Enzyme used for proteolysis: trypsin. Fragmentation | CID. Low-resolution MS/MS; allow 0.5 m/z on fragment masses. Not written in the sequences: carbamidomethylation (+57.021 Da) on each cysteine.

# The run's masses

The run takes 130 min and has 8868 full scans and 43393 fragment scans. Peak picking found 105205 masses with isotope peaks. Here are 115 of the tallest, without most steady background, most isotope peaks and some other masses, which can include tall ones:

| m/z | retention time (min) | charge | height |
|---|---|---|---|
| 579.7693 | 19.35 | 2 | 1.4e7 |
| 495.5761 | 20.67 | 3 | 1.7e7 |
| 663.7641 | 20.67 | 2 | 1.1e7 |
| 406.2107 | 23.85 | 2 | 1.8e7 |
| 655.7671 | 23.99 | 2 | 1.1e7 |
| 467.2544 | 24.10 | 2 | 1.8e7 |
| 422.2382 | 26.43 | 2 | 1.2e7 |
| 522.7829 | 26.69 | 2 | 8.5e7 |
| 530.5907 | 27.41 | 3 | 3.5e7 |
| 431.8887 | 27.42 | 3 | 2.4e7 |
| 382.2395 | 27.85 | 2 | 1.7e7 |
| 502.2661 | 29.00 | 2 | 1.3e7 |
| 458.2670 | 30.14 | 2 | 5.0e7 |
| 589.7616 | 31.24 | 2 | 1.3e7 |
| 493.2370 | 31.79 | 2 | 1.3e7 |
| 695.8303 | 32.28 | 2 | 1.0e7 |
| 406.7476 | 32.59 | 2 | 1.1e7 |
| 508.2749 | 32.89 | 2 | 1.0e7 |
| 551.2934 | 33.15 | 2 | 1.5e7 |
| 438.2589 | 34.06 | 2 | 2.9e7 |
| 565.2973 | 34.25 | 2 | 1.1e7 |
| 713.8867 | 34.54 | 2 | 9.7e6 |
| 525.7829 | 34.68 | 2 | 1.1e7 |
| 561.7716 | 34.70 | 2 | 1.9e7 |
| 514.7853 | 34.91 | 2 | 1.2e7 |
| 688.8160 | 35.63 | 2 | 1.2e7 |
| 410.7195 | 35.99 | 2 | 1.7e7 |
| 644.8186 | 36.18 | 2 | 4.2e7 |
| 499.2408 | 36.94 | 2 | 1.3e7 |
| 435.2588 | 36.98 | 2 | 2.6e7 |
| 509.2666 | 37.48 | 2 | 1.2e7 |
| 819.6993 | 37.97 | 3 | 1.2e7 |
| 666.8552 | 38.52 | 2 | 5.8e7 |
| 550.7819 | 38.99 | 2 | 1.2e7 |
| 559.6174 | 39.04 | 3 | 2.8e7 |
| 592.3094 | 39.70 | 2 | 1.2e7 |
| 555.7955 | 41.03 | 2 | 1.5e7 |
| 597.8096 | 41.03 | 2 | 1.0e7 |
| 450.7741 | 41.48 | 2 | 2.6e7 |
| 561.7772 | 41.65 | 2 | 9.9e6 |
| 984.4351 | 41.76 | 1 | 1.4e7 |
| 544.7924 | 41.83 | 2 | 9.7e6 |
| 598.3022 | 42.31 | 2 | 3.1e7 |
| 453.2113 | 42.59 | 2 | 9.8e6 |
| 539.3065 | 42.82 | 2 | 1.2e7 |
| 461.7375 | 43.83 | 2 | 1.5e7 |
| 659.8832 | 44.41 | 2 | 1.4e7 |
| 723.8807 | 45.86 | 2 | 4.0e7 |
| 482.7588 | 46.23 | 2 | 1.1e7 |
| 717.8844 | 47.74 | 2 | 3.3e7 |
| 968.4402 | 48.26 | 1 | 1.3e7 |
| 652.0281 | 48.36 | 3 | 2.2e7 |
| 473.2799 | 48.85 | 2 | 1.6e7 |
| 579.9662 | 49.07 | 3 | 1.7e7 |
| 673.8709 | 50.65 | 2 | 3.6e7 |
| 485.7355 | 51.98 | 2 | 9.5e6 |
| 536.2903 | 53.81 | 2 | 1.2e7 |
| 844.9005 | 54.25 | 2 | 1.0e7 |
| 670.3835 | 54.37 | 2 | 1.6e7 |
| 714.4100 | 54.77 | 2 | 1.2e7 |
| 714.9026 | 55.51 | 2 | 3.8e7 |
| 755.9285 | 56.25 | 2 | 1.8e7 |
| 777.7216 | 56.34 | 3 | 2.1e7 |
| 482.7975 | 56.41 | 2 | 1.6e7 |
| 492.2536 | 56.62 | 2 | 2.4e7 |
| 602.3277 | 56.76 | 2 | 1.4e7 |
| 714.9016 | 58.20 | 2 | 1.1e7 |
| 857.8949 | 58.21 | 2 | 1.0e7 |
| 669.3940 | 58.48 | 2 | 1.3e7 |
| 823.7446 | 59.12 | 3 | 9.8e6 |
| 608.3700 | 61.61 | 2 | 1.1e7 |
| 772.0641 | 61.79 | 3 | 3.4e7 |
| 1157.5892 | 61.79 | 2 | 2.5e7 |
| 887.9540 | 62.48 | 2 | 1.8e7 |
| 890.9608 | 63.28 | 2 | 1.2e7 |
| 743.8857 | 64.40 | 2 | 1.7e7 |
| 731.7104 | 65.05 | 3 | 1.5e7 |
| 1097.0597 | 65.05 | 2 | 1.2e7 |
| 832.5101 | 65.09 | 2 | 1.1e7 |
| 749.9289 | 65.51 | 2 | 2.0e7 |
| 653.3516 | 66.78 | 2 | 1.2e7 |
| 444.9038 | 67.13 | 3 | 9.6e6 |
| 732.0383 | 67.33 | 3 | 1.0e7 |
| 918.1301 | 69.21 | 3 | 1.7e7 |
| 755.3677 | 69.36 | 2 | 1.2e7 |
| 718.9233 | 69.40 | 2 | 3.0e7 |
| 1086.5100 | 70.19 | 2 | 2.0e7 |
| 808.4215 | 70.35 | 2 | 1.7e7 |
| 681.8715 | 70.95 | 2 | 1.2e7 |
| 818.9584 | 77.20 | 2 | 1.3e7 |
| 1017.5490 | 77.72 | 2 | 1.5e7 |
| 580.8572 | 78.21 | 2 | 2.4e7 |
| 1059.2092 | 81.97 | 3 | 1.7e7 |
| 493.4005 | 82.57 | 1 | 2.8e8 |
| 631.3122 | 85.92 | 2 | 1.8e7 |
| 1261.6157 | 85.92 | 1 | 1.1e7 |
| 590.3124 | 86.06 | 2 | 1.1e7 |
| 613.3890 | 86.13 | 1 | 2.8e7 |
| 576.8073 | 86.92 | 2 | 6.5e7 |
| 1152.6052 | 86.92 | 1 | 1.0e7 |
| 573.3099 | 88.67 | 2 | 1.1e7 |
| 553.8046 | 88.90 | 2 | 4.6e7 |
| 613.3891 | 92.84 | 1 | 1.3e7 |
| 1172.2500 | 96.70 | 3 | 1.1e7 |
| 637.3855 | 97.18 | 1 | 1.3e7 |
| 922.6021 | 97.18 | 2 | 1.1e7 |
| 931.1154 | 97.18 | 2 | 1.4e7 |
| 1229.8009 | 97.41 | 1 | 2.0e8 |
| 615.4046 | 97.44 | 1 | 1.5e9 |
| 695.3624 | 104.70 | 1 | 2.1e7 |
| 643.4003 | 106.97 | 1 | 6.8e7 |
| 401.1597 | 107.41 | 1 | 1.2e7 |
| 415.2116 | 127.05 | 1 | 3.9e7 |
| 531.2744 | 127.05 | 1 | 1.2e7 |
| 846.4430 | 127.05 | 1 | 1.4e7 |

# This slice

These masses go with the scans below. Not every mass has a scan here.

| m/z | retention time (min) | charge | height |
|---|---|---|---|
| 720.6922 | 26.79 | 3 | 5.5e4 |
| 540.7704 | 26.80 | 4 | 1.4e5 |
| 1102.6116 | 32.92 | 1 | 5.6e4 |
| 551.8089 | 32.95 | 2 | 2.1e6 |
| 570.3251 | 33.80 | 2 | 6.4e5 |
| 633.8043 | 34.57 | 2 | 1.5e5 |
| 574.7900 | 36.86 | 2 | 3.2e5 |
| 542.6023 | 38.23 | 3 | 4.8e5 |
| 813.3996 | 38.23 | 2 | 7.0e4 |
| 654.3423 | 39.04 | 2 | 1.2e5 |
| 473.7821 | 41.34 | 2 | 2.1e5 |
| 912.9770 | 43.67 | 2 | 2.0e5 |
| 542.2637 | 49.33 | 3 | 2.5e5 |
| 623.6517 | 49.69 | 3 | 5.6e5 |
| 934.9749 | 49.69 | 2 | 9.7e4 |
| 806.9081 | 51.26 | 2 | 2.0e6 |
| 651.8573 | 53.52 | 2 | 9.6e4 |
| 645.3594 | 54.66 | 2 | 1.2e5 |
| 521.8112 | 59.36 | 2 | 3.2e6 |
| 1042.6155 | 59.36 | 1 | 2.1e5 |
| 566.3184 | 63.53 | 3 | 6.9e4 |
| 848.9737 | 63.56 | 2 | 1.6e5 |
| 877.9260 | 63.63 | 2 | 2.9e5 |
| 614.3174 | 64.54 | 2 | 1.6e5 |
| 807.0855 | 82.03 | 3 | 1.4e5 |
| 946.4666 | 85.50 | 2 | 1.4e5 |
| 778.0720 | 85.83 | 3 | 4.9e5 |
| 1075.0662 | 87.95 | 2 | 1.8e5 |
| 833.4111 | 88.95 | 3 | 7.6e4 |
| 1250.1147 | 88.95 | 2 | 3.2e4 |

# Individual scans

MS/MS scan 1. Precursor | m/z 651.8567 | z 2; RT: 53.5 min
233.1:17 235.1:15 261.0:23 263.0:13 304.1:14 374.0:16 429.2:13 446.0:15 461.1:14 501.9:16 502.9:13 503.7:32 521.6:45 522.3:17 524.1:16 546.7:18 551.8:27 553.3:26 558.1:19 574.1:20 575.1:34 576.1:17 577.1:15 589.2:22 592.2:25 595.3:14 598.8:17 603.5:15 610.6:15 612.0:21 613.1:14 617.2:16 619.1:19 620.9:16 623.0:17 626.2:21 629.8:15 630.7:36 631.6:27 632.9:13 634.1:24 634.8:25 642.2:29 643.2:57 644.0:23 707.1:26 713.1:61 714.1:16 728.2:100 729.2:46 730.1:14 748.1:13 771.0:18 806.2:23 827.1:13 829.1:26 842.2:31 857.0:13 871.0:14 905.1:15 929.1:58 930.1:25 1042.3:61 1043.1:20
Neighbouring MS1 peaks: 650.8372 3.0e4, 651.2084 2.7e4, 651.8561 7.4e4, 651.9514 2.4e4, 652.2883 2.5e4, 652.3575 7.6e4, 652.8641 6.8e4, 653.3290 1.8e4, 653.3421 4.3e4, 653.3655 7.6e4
Interpreted peaks: 233.1 -> a2; 261.0 -> b2; 304.1 -> y2; 374.0 -> b3; 461.1 -> b4; 521.6 -> y9^2+; 558.1 -> b5-17; 575.1 -> b5; 576.1 -> b5 M+1; 595.3 -> y10^2+; 728.2 -> y6; 729.2 -> y6 M+1; 842.2 -> y7; 929.1 -> y8; 930.1 -> y8 M+1; 1042.3 -> y9; 1043.1 -> y9 M+1
First choice: LFISNPDLVER
Confidence in the match: good, 85%
Could also be: none close

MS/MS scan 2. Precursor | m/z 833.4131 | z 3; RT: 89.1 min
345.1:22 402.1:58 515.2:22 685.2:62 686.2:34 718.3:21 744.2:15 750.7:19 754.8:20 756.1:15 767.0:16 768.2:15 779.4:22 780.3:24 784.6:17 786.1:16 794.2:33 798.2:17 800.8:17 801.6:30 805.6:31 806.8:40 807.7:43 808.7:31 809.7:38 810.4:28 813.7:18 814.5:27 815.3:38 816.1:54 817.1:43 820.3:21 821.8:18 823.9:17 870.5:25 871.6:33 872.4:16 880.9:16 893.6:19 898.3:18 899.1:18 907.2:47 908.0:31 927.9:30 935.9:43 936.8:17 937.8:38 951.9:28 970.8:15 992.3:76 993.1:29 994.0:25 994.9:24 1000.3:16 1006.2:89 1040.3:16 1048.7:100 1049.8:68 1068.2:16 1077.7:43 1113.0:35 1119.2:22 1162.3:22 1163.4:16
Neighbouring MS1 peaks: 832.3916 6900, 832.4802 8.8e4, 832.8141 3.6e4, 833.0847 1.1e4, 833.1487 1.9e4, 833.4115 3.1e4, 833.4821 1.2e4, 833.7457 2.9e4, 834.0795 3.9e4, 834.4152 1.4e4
Interpreted peaks: 345.1 -> y3; 402.1 -> y4; 515.2 -> y5; 780.3 -> b14^2+; 815.3 -> b15^2+; 907.2 -> b17^2+; 935.9 -> b18^2+; 992.3 -> b19^2+; 1077.7 -> b21^2+; 1113.0 -> b22^2+
First choice: FCM[+15.9949]FNDDVQGTAGVALAGLLGAVR
Confidence in the match: tentative, 60%
Could also be: none close

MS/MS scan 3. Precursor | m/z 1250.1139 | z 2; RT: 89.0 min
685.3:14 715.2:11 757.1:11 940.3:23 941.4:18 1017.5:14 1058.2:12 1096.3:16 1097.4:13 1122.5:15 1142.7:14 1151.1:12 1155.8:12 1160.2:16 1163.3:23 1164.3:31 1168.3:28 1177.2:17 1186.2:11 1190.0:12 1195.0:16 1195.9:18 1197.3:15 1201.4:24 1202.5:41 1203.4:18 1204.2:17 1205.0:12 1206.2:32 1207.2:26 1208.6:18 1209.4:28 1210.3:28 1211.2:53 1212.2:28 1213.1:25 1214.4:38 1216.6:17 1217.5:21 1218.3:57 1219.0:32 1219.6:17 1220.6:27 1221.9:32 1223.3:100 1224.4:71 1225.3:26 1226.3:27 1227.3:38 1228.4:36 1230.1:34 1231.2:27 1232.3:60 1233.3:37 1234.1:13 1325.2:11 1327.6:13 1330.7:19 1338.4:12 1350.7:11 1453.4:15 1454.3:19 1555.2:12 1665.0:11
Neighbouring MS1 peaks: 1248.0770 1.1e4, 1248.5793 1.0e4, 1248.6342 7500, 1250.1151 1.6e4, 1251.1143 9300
Interpreted peaks: none
First choice: not identified

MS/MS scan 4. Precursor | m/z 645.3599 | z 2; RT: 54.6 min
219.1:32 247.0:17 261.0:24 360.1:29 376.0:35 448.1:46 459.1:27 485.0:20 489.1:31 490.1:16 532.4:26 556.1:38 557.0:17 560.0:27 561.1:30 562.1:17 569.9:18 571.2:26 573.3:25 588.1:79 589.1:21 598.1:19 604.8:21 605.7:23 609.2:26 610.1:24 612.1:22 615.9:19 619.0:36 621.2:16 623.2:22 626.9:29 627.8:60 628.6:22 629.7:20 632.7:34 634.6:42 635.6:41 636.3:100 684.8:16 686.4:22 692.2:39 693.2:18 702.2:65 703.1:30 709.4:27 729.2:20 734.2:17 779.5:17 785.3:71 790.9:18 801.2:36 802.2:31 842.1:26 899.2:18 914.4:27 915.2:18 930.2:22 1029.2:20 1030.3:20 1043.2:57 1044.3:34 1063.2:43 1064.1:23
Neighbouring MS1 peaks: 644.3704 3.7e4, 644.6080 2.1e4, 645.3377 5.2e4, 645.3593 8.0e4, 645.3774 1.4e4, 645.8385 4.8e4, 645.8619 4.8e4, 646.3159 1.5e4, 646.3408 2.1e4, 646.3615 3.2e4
Interpreted peaks: 219.1 -> a2; 247.0 -> b2; 261.0 -> y2; 360.1 -> y3; 376.0 -> b3; 459.1 -> y4; 489.1 -> b4; 588.1 -> y5; 589.1 -> y5 M+1; 636.3 -> precursor-18^2+; 702.2 -> y6; 703.1 -> y6 M+1; 801.2 -> y7; 914.4 -> y8; 915.2 -> y8 M+1; 930.2 -> b8; 1043.2 -> y9; 1044.3 -> y9 M+1
First choice: FVELVNEVVNK
Confidence in the match: firm, 99%
Could also be: none close

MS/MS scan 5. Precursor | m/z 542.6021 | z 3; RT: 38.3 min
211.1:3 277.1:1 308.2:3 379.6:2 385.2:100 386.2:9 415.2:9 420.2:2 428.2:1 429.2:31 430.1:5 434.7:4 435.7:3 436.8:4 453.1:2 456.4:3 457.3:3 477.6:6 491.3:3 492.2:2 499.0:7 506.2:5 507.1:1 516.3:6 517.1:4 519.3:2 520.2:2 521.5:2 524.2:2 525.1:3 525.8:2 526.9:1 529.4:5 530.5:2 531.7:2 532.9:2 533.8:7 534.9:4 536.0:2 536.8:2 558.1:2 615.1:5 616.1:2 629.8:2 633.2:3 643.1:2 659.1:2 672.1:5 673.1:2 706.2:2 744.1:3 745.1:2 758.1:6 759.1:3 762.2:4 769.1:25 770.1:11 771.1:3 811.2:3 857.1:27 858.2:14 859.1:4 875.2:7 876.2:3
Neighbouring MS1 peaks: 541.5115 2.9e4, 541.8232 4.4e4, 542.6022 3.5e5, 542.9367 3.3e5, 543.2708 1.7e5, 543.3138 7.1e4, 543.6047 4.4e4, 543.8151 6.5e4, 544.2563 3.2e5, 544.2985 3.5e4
Interpreted peaks: 385.2 -> y7^2+; 429.2 -> b8^2+; 434.7 -> y8^2+; 477.6 -> b9^2+; 615.1 -> y5; 616.1 -> y5 M+1; 672.1 -> y6; 673.1 -> y6 M+1; 758.1 -> b7; 759.1 -> b7 M+1; 769.1 -> y7; 770.1 -> y7 M+1; 857.1 -> b8; 858.2 -> b8 M+1
First choice: YHASAIDVPGPEVDR
Confidence in the match: good, 90%
Could also be: none close

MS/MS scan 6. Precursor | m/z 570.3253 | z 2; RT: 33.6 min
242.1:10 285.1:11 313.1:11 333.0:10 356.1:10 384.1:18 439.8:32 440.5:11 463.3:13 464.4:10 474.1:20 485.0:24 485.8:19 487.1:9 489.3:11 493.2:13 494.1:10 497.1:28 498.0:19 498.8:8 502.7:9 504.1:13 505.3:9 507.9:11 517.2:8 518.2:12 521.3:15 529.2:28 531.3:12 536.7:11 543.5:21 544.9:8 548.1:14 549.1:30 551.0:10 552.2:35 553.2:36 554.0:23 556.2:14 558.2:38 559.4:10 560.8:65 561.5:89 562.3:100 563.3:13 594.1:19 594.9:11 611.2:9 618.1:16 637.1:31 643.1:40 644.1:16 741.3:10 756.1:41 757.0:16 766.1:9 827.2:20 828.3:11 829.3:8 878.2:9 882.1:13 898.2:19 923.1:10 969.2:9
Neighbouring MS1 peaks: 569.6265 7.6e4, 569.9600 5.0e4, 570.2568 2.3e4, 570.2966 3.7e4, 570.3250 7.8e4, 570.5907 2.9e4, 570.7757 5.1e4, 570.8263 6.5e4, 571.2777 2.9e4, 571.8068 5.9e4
Interpreted peaks: 242.1 -> b3; 313.1 -> b4 or y6-18^2+; 333.0 -> y3; 356.1 -> a5; 384.1 -> b5; 485.0 -> y10^2+; 497.1 -> b6; 529.2 -> y5; 561.5 -> precursor-18^2+; 594.1 -> b7-17; 611.2 -> b7; 643.1 -> y6; 644.1 -> y6 M+1; 756.1 -> y7; 757.0 -> y7 M+1; 827.2 -> y8; 828.3 -> y8 M+1; 898.2 -> y9; 969.2 -> y10
First choice: VAAAALNPVDAK
Confidence in the match: firm, 99%
Could also be: none close

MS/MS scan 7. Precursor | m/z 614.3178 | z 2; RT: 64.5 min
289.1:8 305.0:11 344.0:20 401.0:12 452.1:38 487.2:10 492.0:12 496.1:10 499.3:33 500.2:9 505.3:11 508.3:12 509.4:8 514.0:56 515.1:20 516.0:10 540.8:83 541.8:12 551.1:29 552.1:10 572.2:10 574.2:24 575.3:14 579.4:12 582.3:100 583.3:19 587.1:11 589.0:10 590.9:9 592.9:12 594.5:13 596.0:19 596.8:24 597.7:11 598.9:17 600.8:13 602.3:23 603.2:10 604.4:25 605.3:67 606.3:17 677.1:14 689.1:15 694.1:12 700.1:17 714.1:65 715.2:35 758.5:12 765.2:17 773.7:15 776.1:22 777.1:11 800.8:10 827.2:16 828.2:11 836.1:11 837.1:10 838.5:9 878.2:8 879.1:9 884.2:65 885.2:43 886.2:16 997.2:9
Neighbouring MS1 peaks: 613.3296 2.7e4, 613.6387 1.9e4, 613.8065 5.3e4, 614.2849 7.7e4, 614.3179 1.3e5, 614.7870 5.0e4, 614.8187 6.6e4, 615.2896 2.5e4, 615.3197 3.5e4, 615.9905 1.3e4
Interpreted peaks: 305.0 -> y3; 344.0 -> b3; 401.0 -> b4; 452.1 -> y4; 496.1 -> b5-18; 499.3 -> y9^2+; 514.0 -> b5; 515.1 -> b5 M+1; 551.1 -> y5; 552.1 -> y5 M+1; 605.3 -> precursor-18^2+; 677.1 -> b6; 714.1 -> y6; 715.2 -> y6 M+1; 776.1 -> b7; 777.1 -> b7 M+1; 827.2 -> y7; 884.2 -> y8; 885.2 -> y8 M+1; 997.2 -> y9
First choice: DDIGLYVFASK
Confidence in the match: firm, 99%
Could also be: none close

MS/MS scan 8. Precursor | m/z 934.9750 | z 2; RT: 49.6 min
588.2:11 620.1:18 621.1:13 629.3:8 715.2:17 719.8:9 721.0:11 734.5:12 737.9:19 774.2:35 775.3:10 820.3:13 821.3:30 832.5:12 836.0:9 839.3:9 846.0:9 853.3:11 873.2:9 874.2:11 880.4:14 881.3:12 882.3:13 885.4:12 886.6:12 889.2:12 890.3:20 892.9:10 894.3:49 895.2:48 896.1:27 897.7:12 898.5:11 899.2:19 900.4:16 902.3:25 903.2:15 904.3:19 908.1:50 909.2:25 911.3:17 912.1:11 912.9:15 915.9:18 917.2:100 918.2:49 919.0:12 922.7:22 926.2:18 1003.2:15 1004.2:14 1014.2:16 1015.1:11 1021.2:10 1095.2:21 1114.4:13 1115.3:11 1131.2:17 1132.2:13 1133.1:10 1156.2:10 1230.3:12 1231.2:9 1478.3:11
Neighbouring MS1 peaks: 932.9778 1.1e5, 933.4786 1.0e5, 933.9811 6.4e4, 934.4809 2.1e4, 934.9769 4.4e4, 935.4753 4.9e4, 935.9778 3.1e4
Interpreted peaks: 588.2 -> y5; 721.0 -> b6-17; 737.9 -> b6; 774.2 -> y7; 775.3 -> y7 M+1; 889.2 -> y8; 1003.2 -> y9; 1095.2 -> b9; 1131.2 -> y10; 1132.2 -> y10 M+1; 1230.3 -> y11; 1231.2 -> y11 M+1; 1478.3 -> y13
First choice: KFDFTVQNDGEQVTLK
Confidence in the match: good, 90%
Could also be: none close

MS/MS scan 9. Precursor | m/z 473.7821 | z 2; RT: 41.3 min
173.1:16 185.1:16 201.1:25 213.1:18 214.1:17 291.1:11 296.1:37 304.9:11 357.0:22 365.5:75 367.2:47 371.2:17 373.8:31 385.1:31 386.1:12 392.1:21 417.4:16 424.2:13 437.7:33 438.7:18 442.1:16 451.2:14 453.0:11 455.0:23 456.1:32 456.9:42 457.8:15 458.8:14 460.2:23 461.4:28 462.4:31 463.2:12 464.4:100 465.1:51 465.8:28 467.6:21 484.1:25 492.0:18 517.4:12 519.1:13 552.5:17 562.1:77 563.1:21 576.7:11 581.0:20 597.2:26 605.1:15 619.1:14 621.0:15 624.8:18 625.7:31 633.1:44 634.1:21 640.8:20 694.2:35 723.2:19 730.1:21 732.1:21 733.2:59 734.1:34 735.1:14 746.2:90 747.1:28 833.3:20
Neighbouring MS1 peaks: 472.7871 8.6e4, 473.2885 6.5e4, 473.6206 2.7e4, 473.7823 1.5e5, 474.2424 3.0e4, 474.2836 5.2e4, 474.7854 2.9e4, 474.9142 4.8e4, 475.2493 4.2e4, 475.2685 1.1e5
Interpreted peaks: 173.1 -> a2; 201.1 -> b2; 296.1 -> b3-18; 304.9 -> y3; 357.0 -> a4; 367.2 -> b4-18; 373.8 -> y8^2+; 385.1 -> b4; 386.1 -> b4 M+1; 392.1 -> y4; 417.4 -> y9^2+; 424.2 -> b5-18; 442.1 -> b5; 464.4 -> precursor-18^2+; 562.1 -> y6; 563.1 -> y6 M+1; 633.1 -> y7; 634.1 -> y7 M+1; 746.2 -> y8; 747.1 -> y8 M+1; 833.3 -> y9
First choice: ISLAGLSSAK
Confidence in the match: good, 85%
Could also be: none close

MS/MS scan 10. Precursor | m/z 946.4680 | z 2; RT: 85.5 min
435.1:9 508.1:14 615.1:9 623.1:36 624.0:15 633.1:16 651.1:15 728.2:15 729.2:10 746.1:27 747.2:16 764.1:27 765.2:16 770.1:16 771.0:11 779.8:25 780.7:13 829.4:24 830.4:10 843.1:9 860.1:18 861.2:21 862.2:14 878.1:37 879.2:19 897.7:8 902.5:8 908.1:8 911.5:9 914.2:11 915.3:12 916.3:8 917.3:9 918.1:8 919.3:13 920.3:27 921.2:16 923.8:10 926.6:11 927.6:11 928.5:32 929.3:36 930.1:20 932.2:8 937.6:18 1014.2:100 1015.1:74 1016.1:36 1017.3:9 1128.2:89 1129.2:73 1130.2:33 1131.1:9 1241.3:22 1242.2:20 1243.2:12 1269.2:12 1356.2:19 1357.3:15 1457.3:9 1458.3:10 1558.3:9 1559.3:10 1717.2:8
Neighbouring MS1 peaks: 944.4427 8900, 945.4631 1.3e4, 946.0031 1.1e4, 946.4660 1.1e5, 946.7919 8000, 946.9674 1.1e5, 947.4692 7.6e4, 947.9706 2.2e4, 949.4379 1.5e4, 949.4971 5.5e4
Interpreted peaks: 435.1 -> b4; 508.1 -> y4 or a5; 623.1 -> y5; 624.0 -> y5 M+1; 633.1 -> b6-18; 651.1 -> b6; 746.1 -> b7-18; 747.2 -> b7-18 M+1; 764.1 -> b7; 765.2 -> b7 M+1; 770.1 -> y6; 779.8 -> y13^2+; 829.4 -> y14^2+; 860.1 -> b8-18; 861.2 -> b8-17; 862.2 -> b8-17 M+1; 878.1 -> b8; 879.2 -> b8 M+1; 917.3 -> y7; 1014.2 -> y8; 1015.1 -> y8 M+1; 1128.2 -> y9; 1129.2 -> y9 M+1; 1241.3 -> y10; 1242.2 -> y10 M+1; 1269.2 -> b11; 1356.2 -> y11; 1357.3 -> y11 M+1; 1457.3 -> y12; 1558.3 -> y13
First choice: SFVTTDINPFFDSFVR
Confidence in the match: firm, 99%
Could also be: none close

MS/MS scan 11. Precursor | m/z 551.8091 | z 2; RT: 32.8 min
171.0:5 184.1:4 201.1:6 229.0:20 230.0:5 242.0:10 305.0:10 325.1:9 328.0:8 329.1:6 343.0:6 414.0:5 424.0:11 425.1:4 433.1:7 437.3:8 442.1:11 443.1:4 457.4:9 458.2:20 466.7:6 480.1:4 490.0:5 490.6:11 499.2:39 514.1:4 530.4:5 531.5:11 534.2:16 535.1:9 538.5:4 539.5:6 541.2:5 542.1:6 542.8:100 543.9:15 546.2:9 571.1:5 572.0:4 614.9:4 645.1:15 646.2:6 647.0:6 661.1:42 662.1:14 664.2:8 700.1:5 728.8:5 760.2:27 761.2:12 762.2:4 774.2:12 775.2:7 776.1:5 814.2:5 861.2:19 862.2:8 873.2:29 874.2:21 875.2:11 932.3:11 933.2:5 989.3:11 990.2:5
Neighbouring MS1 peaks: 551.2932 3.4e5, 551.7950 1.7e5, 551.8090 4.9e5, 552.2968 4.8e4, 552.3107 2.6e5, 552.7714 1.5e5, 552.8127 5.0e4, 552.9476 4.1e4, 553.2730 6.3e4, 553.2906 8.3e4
Interpreted peaks: 171.0 -> b2; 242.0 -> b3; 305.0 -> y3; 325.1 -> b4-18; 343.0 -> b4; 414.0 -> a5; 424.0 -> b5-18; 425.1 -> b5-18 M+1; 433.1 -> y4; 442.1 -> b5; 443.1 -> b5 M+1; 466.7 -> y9^2+; 542.8 -> precursor-18^2+; 546.2 -> y5; 661.1 -> y6; 662.1 -> y6 M+1; 760.2 -> y7; 761.2 -> y7 M+1; 861.2 -> y8; 862.2 -> y8 M+1; 932.3 -> y9; 933.2 -> y9 M+1; 989.3 -> y10; 990.2 -> y10 M+1
First choice: IGATVDLQSAK
Confidence in the match: firm, 99%
Could also be: none close

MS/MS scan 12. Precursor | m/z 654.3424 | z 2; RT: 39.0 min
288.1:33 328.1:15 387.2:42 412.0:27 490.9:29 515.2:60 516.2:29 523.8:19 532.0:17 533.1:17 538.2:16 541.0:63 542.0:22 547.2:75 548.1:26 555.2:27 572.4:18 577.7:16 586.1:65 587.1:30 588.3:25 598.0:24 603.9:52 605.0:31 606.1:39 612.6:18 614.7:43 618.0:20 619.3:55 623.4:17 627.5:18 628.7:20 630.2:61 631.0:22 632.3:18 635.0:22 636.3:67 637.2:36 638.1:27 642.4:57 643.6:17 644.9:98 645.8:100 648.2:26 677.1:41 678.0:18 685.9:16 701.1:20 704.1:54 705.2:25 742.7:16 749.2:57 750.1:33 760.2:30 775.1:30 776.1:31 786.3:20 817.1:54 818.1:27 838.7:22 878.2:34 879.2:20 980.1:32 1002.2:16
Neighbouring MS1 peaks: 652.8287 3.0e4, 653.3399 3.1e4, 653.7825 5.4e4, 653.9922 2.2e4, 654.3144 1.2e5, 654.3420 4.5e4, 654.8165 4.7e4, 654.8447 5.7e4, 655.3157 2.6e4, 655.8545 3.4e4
Interpreted peaks: 328.1 -> b3; 490.9 -> b4 or y9^2+; 547.2 -> y10^2+; 586.1 -> y5-18; 603.9 -> y5; 644.9 -> precursor-18^2+; 704.1 -> b7; 705.2 -> b7 M+1; 760.2 -> y7; 775.1 -> b8; 817.1 -> y8; 818.1 -> y8 M+1; 980.1 -> y9
First choice: TLLYGGVAM[+15.9949]NPR
Confidence in the match: good, 95%
Could also be: none close

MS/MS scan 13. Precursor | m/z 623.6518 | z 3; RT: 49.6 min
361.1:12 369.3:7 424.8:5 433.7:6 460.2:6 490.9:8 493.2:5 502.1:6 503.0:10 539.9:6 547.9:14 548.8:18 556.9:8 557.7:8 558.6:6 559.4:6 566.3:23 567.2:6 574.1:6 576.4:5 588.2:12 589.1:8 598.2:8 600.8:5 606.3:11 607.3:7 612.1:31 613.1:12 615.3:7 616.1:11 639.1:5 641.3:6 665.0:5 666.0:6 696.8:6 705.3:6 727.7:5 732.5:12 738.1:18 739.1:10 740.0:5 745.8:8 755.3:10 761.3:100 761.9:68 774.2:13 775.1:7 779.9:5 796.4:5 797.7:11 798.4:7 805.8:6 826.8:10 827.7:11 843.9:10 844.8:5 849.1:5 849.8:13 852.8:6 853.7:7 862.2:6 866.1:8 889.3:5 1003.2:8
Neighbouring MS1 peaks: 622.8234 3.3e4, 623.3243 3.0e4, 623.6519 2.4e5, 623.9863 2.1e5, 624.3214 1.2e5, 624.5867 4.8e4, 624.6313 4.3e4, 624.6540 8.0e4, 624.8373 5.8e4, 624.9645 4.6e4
The same neutral mass as scan 8, at another charge and at about the same time. The peaks in common include that scan's b6, y5, y7, y8 and y9.
Interpreted peaks: 361.1 -> y3; 460.2 -> y4; 490.9 -> b8^2+; 502.1 -> y9^2+; 547.9 -> b9^2+; 566.3 -> y10^2+; 588.2 -> y5; 616.1 -> y11^2+; 639.1 -> b5; 641.3 -> b11^2+; 738.1 -> b6; 739.1 -> b6 M+1; 745.8 -> b13-18^2+; 755.3 -> b13^2+; 774.2 -> y7; 775.1 -> y7 M+1; 797.7 -> y14^2+; 866.1 -> b7; 889.3 -> y8; 1003.2 -> y9
First choice: KFDFTVQNDGEQVTLK
Confidence in the match: firm, 99%
Could also be: none close

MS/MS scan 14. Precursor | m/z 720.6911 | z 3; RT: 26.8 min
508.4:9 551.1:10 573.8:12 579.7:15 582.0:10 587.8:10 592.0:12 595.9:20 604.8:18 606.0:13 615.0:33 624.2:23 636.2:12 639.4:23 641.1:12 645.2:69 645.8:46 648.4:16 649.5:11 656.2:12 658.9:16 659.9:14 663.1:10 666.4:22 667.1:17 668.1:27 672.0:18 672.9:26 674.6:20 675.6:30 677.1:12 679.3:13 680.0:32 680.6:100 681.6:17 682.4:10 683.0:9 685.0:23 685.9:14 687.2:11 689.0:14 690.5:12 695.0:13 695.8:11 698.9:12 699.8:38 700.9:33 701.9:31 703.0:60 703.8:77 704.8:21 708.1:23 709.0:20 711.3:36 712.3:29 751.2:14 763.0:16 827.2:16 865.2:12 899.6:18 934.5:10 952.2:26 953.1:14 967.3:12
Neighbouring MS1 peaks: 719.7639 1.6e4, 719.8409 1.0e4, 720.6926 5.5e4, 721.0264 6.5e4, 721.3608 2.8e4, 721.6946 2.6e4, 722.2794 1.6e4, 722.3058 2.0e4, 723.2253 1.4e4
Interpreted peaks: 508.4 -> y4; 648.4 -> b12^2+; 763.0 -> b14^2+
First choice: LIHDDKGNTTISNDGATIM[+15.9949]K
Confidence in the match: good, 90%
Could also be: none close

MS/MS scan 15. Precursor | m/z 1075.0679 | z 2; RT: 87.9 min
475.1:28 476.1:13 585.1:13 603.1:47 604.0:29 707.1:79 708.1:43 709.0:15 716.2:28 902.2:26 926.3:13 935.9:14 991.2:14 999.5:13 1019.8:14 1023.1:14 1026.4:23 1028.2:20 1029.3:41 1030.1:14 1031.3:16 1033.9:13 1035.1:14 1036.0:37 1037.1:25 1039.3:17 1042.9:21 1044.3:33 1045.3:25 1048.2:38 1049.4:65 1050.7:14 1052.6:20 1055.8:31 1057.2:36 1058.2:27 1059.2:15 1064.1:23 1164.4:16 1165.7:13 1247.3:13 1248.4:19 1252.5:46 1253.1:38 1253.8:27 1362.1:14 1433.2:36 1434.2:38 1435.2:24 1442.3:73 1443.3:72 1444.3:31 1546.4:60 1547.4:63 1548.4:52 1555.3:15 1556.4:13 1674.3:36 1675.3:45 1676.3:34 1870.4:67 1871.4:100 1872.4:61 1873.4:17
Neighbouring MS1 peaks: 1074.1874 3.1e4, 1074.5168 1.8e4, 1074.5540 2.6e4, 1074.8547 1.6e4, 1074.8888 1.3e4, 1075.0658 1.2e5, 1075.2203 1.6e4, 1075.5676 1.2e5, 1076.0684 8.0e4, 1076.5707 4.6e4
Interpreted peaks: none
First choice: unknown

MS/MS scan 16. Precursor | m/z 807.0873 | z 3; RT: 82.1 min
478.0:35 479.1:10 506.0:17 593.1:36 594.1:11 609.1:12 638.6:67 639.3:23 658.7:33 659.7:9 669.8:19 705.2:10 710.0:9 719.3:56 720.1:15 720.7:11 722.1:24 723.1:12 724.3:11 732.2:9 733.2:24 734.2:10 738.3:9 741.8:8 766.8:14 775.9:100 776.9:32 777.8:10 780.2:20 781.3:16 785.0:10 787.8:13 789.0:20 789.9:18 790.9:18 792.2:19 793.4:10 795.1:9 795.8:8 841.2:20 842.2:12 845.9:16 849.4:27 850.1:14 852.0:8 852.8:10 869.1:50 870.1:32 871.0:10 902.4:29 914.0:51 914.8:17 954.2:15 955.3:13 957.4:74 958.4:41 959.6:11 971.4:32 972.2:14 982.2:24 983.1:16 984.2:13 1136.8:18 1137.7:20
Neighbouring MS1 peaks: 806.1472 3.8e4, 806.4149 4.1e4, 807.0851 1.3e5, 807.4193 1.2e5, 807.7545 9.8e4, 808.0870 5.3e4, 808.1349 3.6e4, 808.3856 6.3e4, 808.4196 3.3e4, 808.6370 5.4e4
Interpreted peaks: 478.0 -> y4; 479.1 -> y4 M+1; 593.1 -> y5; 594.1 -> y5 M+1; 669.8 -> b12^2+; 719.3 -> b13^2+; 722.1 -> y6; 723.1 -> y6 M+1; 733.2 -> y13^2+; 775.9 -> b14^2+; 841.2 -> b7; 842.2 -> b7 M+1; 849.4 -> b15^2+; 869.1 -> y7; 870.1 -> y7 M+1; 914.0 -> b16^2+; 954.2 -> b8; 971.4 -> b17^2+; 982.2 -> y8; 983.1 -> y8 M+1; 1136.8 -> b20^2+
First choice: RDEDLLVLPTDAVLFEDPSFK
Confidence in the match: good, 90%
Could also be: none close

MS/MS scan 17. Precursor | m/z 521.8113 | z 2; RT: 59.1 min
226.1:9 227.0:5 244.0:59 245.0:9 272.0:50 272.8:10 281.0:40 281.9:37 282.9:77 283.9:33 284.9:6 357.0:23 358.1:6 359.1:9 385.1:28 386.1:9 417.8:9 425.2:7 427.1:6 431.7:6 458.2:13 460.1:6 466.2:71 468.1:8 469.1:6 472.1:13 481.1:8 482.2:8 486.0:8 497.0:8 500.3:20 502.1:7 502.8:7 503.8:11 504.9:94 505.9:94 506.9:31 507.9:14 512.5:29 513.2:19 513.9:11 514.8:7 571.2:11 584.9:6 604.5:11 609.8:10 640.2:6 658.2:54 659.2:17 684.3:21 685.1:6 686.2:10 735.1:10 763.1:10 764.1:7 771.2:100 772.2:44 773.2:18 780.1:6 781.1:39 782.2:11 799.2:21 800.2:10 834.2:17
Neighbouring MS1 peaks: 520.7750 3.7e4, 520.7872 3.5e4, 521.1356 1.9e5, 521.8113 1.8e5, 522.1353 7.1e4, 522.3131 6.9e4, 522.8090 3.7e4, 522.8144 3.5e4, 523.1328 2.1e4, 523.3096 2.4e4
Interpreted peaks: 226.1 -> y2-18; 244.0 -> y2; 272.0 -> b3; 357.0 -> y3 or a4; 385.1 -> b4; 458.2 -> y4; 468.1 -> b5-18; 486.0 -> b5; 640.2 -> y6-18; 658.2 -> y6; 659.2 -> y6 M+1; 686.2 -> b7; 771.2 -> y7; 772.2 -> y7 M+1; 799.2 -> b8; 800.2 -> b8 M+1
First choice: DGVLTVTIPK
Confidence in the match: firm, 99%
Could also be: none close

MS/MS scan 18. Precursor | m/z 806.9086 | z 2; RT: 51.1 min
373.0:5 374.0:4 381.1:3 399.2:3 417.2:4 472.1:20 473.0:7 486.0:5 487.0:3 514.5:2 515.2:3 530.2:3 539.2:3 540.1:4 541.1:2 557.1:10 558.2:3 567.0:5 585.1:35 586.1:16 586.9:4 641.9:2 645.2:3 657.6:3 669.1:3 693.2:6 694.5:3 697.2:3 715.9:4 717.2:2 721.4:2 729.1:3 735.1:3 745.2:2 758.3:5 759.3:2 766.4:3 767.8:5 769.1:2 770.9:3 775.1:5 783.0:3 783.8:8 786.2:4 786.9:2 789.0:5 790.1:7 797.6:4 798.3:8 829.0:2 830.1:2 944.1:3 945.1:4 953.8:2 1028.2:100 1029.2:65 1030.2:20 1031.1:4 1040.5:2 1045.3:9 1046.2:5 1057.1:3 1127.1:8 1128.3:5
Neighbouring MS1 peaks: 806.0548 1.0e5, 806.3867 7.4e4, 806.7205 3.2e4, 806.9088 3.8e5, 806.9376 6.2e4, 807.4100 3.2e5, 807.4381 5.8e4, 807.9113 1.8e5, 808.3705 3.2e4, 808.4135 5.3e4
Interpreted peaks: 417.2 -> y4; 486.0 -> b4; 530.2 -> y5; 557.1 -> a5; 567.0 -> b5-18; 585.1 -> b5; 586.1 -> b5 M+1; 645.2 -> y6; 1028.2 -> y10; 1029.2 -> y10 M+1
First choice: IGEWVPTNADINAGR
Confidence in the match: firm, 99%
Could also be: none close

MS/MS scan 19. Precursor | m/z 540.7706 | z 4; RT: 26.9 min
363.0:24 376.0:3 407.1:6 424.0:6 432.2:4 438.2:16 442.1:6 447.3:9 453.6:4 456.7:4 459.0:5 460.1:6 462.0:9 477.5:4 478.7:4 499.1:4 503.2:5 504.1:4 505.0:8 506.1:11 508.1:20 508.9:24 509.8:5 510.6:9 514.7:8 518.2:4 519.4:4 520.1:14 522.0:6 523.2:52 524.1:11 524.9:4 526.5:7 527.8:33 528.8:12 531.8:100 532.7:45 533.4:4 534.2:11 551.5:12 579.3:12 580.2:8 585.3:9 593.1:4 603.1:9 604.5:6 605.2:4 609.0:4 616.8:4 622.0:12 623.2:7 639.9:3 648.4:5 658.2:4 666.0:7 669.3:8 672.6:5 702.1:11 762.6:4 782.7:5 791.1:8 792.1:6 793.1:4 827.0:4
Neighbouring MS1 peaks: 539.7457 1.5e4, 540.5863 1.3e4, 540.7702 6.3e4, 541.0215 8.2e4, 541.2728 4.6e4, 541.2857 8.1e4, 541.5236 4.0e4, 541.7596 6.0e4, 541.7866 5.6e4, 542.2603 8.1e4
Interpreted peaks: 447.3 -> b8^2+; 523.2 -> y15^3+; 527.8 -> b15^3+; 579.3 -> y5
First choice: LIHDDKGNTTISNDGATIM[+15.9949]K
Confidence in the match: firm, 98%
Could also be: none close

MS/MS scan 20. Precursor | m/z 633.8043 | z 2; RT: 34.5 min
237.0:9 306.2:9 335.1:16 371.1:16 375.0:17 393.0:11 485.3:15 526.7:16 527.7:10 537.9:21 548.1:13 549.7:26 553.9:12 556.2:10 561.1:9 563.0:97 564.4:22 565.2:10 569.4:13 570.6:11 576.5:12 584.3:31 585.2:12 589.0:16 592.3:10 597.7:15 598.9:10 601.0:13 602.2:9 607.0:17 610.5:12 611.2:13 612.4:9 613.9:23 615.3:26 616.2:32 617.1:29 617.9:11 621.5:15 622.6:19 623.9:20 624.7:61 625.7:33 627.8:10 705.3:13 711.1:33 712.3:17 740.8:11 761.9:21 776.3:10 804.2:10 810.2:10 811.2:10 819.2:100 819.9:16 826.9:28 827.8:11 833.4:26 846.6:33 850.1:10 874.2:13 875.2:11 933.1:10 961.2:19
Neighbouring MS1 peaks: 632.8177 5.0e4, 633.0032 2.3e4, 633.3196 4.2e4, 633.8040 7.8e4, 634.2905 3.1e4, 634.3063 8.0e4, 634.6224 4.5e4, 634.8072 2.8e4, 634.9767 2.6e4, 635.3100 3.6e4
Interpreted peaks: 335.1 -> y3; 375.0 -> b4-18; 393.0 -> b4; 548.1 -> y5; 556.2 -> b5; 563.0 -> y9^2+; 624.7 -> precursor-18^2+; 711.1 -> y6; 712.3 -> y6 M+1; 874.2 -> y7; 961.2 -> y8
First choice: AAYSYYNVSTK
Confidence in the match: firm, 99%
Could also be: none close

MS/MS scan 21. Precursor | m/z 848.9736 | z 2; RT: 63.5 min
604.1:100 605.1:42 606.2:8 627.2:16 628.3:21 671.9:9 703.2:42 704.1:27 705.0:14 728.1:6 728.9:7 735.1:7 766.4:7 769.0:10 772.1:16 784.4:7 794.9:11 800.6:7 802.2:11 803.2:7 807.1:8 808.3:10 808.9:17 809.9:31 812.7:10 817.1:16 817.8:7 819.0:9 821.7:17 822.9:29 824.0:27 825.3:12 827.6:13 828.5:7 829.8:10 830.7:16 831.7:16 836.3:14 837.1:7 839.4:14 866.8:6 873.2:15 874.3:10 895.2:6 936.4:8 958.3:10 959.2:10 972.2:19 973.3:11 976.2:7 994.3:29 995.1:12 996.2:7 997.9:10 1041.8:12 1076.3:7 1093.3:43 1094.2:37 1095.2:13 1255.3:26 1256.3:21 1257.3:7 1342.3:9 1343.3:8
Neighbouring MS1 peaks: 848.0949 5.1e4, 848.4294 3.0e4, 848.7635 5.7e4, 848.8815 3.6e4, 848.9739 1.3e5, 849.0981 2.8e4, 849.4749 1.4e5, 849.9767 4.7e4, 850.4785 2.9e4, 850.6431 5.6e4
Interpreted peaks: 604.1 -> y5; 605.1 -> y5 M+1; 628.3 -> y12^2+; 671.9 -> y13^2+; 703.2 -> y6; 728.1 -> y14^2+; 802.2 -> y7; 803.2 -> y7 M+1; 807.1 -> b8-17; 873.2 -> y8; 874.3 -> y8 M+1; 895.2 -> b9; 972.2 -> y9; 973.3 -> y9 M+1; 976.2 -> b10-18; 994.3 -> b10; 995.1 -> b10 M+1; 1076.3 -> b11-17; 1093.3 -> b11; 1094.2 -> b11 M+1; 1255.3 -> y12; 1256.3 -> y12 M+1; 1342.3 -> y13; 1343.3 -> y13 M+1
First choice: LQISPGEVAVVPQGFR
Confidence in the match: firm, 99%
Could also be: none close

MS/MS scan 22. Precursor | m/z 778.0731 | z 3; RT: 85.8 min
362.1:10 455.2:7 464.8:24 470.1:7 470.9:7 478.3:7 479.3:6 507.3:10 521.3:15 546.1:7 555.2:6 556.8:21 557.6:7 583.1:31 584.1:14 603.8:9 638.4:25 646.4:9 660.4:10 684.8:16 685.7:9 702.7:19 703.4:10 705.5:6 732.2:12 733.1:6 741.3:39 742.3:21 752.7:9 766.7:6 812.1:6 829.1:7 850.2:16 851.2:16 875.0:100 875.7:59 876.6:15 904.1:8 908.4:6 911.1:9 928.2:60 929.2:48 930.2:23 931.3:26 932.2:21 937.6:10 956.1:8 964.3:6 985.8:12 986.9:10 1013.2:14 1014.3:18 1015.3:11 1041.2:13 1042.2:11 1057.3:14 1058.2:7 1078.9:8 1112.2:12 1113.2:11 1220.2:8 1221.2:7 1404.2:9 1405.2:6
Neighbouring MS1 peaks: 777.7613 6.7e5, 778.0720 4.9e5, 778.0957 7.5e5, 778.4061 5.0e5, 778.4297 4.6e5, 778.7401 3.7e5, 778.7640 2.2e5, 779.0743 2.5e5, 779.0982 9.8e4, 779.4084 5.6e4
Interpreted peaks: 362.1 -> y4; 464.8 -> y9^2+ or b8^2+; 546.1 -> y6; 556.8 -> b10^2+; 638.4 -> b11^2+; 646.4 -> y12^2+; 702.7 -> y13^2+ or b12^2+; 732.2 -> y7; 733.1 -> y7 M+1; 752.7 -> y14^2+; 812.1 -> b7-17; 829.1 -> b7; 911.1 -> b8-17 or y9-17; 928.2 -> y9 or b8; 985.8 -> b17^2+; 1014.3 -> b18^2+; 1041.2 -> b9; 1042.2 -> b9 M+1; 1057.3 -> y10; 1058.2 -> y10 M+1; 1112.2 -> b10; 1220.2 -> y11; 1221.2 -> y11 M+1
First choice: [+27.9949]-VTNWSNVVIAYEPVWAIGTGK
Confidence in the match: speculative, 30%
Could also be: none close

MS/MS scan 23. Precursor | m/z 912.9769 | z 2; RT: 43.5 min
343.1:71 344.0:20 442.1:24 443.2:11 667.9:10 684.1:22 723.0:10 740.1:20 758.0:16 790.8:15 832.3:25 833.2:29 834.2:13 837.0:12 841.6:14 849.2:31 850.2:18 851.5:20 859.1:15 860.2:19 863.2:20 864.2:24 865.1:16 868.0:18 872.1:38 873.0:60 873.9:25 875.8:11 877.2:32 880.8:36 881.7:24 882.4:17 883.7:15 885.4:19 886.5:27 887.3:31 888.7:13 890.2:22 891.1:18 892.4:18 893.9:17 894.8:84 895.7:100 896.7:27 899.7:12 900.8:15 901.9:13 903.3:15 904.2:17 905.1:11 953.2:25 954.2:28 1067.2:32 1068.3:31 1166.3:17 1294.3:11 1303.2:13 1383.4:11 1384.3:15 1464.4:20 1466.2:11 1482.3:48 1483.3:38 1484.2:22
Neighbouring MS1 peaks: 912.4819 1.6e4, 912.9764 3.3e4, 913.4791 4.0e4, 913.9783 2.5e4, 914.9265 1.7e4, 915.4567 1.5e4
Interpreted peaks: 343.1 -> y3; 442.1 -> y4; 684.1 -> y6; 740.1 -> b8-18; 758.0 -> b8; 872.1 -> b9; 953.2 -> y9; 1067.2 -> y10; 1166.3 -> y11; 1294.3 -> y12; 1383.4 -> b14; 1464.4 -> b15-18; 1482.3 -> b15; 1483.3 -> b15 M+1
First choice: EAASATQVNPTAEIVPAR
Confidence in the match: good, 90%
Could also be: none close

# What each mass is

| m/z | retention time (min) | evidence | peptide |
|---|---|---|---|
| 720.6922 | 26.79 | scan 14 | LIHDDKGNTTISNDGATIM[+15.9949]K |
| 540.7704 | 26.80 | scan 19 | LIHDDKGNTTISNDGATIM[+15.9949]K |
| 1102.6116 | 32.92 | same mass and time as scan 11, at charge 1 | IGATVDLQSAK |
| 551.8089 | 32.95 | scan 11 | IGATVDLQSAK |
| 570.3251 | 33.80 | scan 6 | VAAAALNPVDAK |
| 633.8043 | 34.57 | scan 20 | AAYSYYNVSTK |
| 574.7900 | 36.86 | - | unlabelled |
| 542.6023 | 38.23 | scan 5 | YHASAIDVPGPEVDR |
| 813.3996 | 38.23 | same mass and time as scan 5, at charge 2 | YHASAIDVPGPEVDR |
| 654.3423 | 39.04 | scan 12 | TLLYGGVAM[+15.9949]NPR |
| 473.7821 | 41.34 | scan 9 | ISLAGLSSAK |
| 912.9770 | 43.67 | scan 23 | EAASATQVNPTAEIVPAR |
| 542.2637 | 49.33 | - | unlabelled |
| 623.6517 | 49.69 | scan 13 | KFDFTVQNDGEQVTLK |
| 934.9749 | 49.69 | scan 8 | KFDFTVQNDGEQVTLK |
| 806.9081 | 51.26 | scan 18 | IGEWVPTNADINAGR |
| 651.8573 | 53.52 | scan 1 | LFISNPDLVER |
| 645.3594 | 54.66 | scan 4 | FVELVNEVVNK |
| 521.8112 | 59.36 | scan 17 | DGVLTVTIPK |
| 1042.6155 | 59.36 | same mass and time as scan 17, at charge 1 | DGVLTVTIPK |
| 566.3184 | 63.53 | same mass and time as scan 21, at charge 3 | LQISPGEVAVVPQGFR |
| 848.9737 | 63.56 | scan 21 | LQISPGEVAVVPQGFR |
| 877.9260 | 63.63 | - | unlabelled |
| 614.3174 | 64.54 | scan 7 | DDIGLYVFASK |
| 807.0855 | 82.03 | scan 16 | RDEDLLVLPTDAVLFEDPSFK |
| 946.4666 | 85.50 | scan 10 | SFVTTDINPFFDSFVR |
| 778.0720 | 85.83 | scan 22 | [+27.9949]-VTNWSNVVIAYEPVWAIGTGK (only a guess) |
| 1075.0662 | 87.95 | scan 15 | unlabelled |
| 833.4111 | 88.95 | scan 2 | FCM[+15.9949]FNDDVQGTAGVALAGLLGAVR (uncertain) |
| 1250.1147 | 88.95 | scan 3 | unlabelled |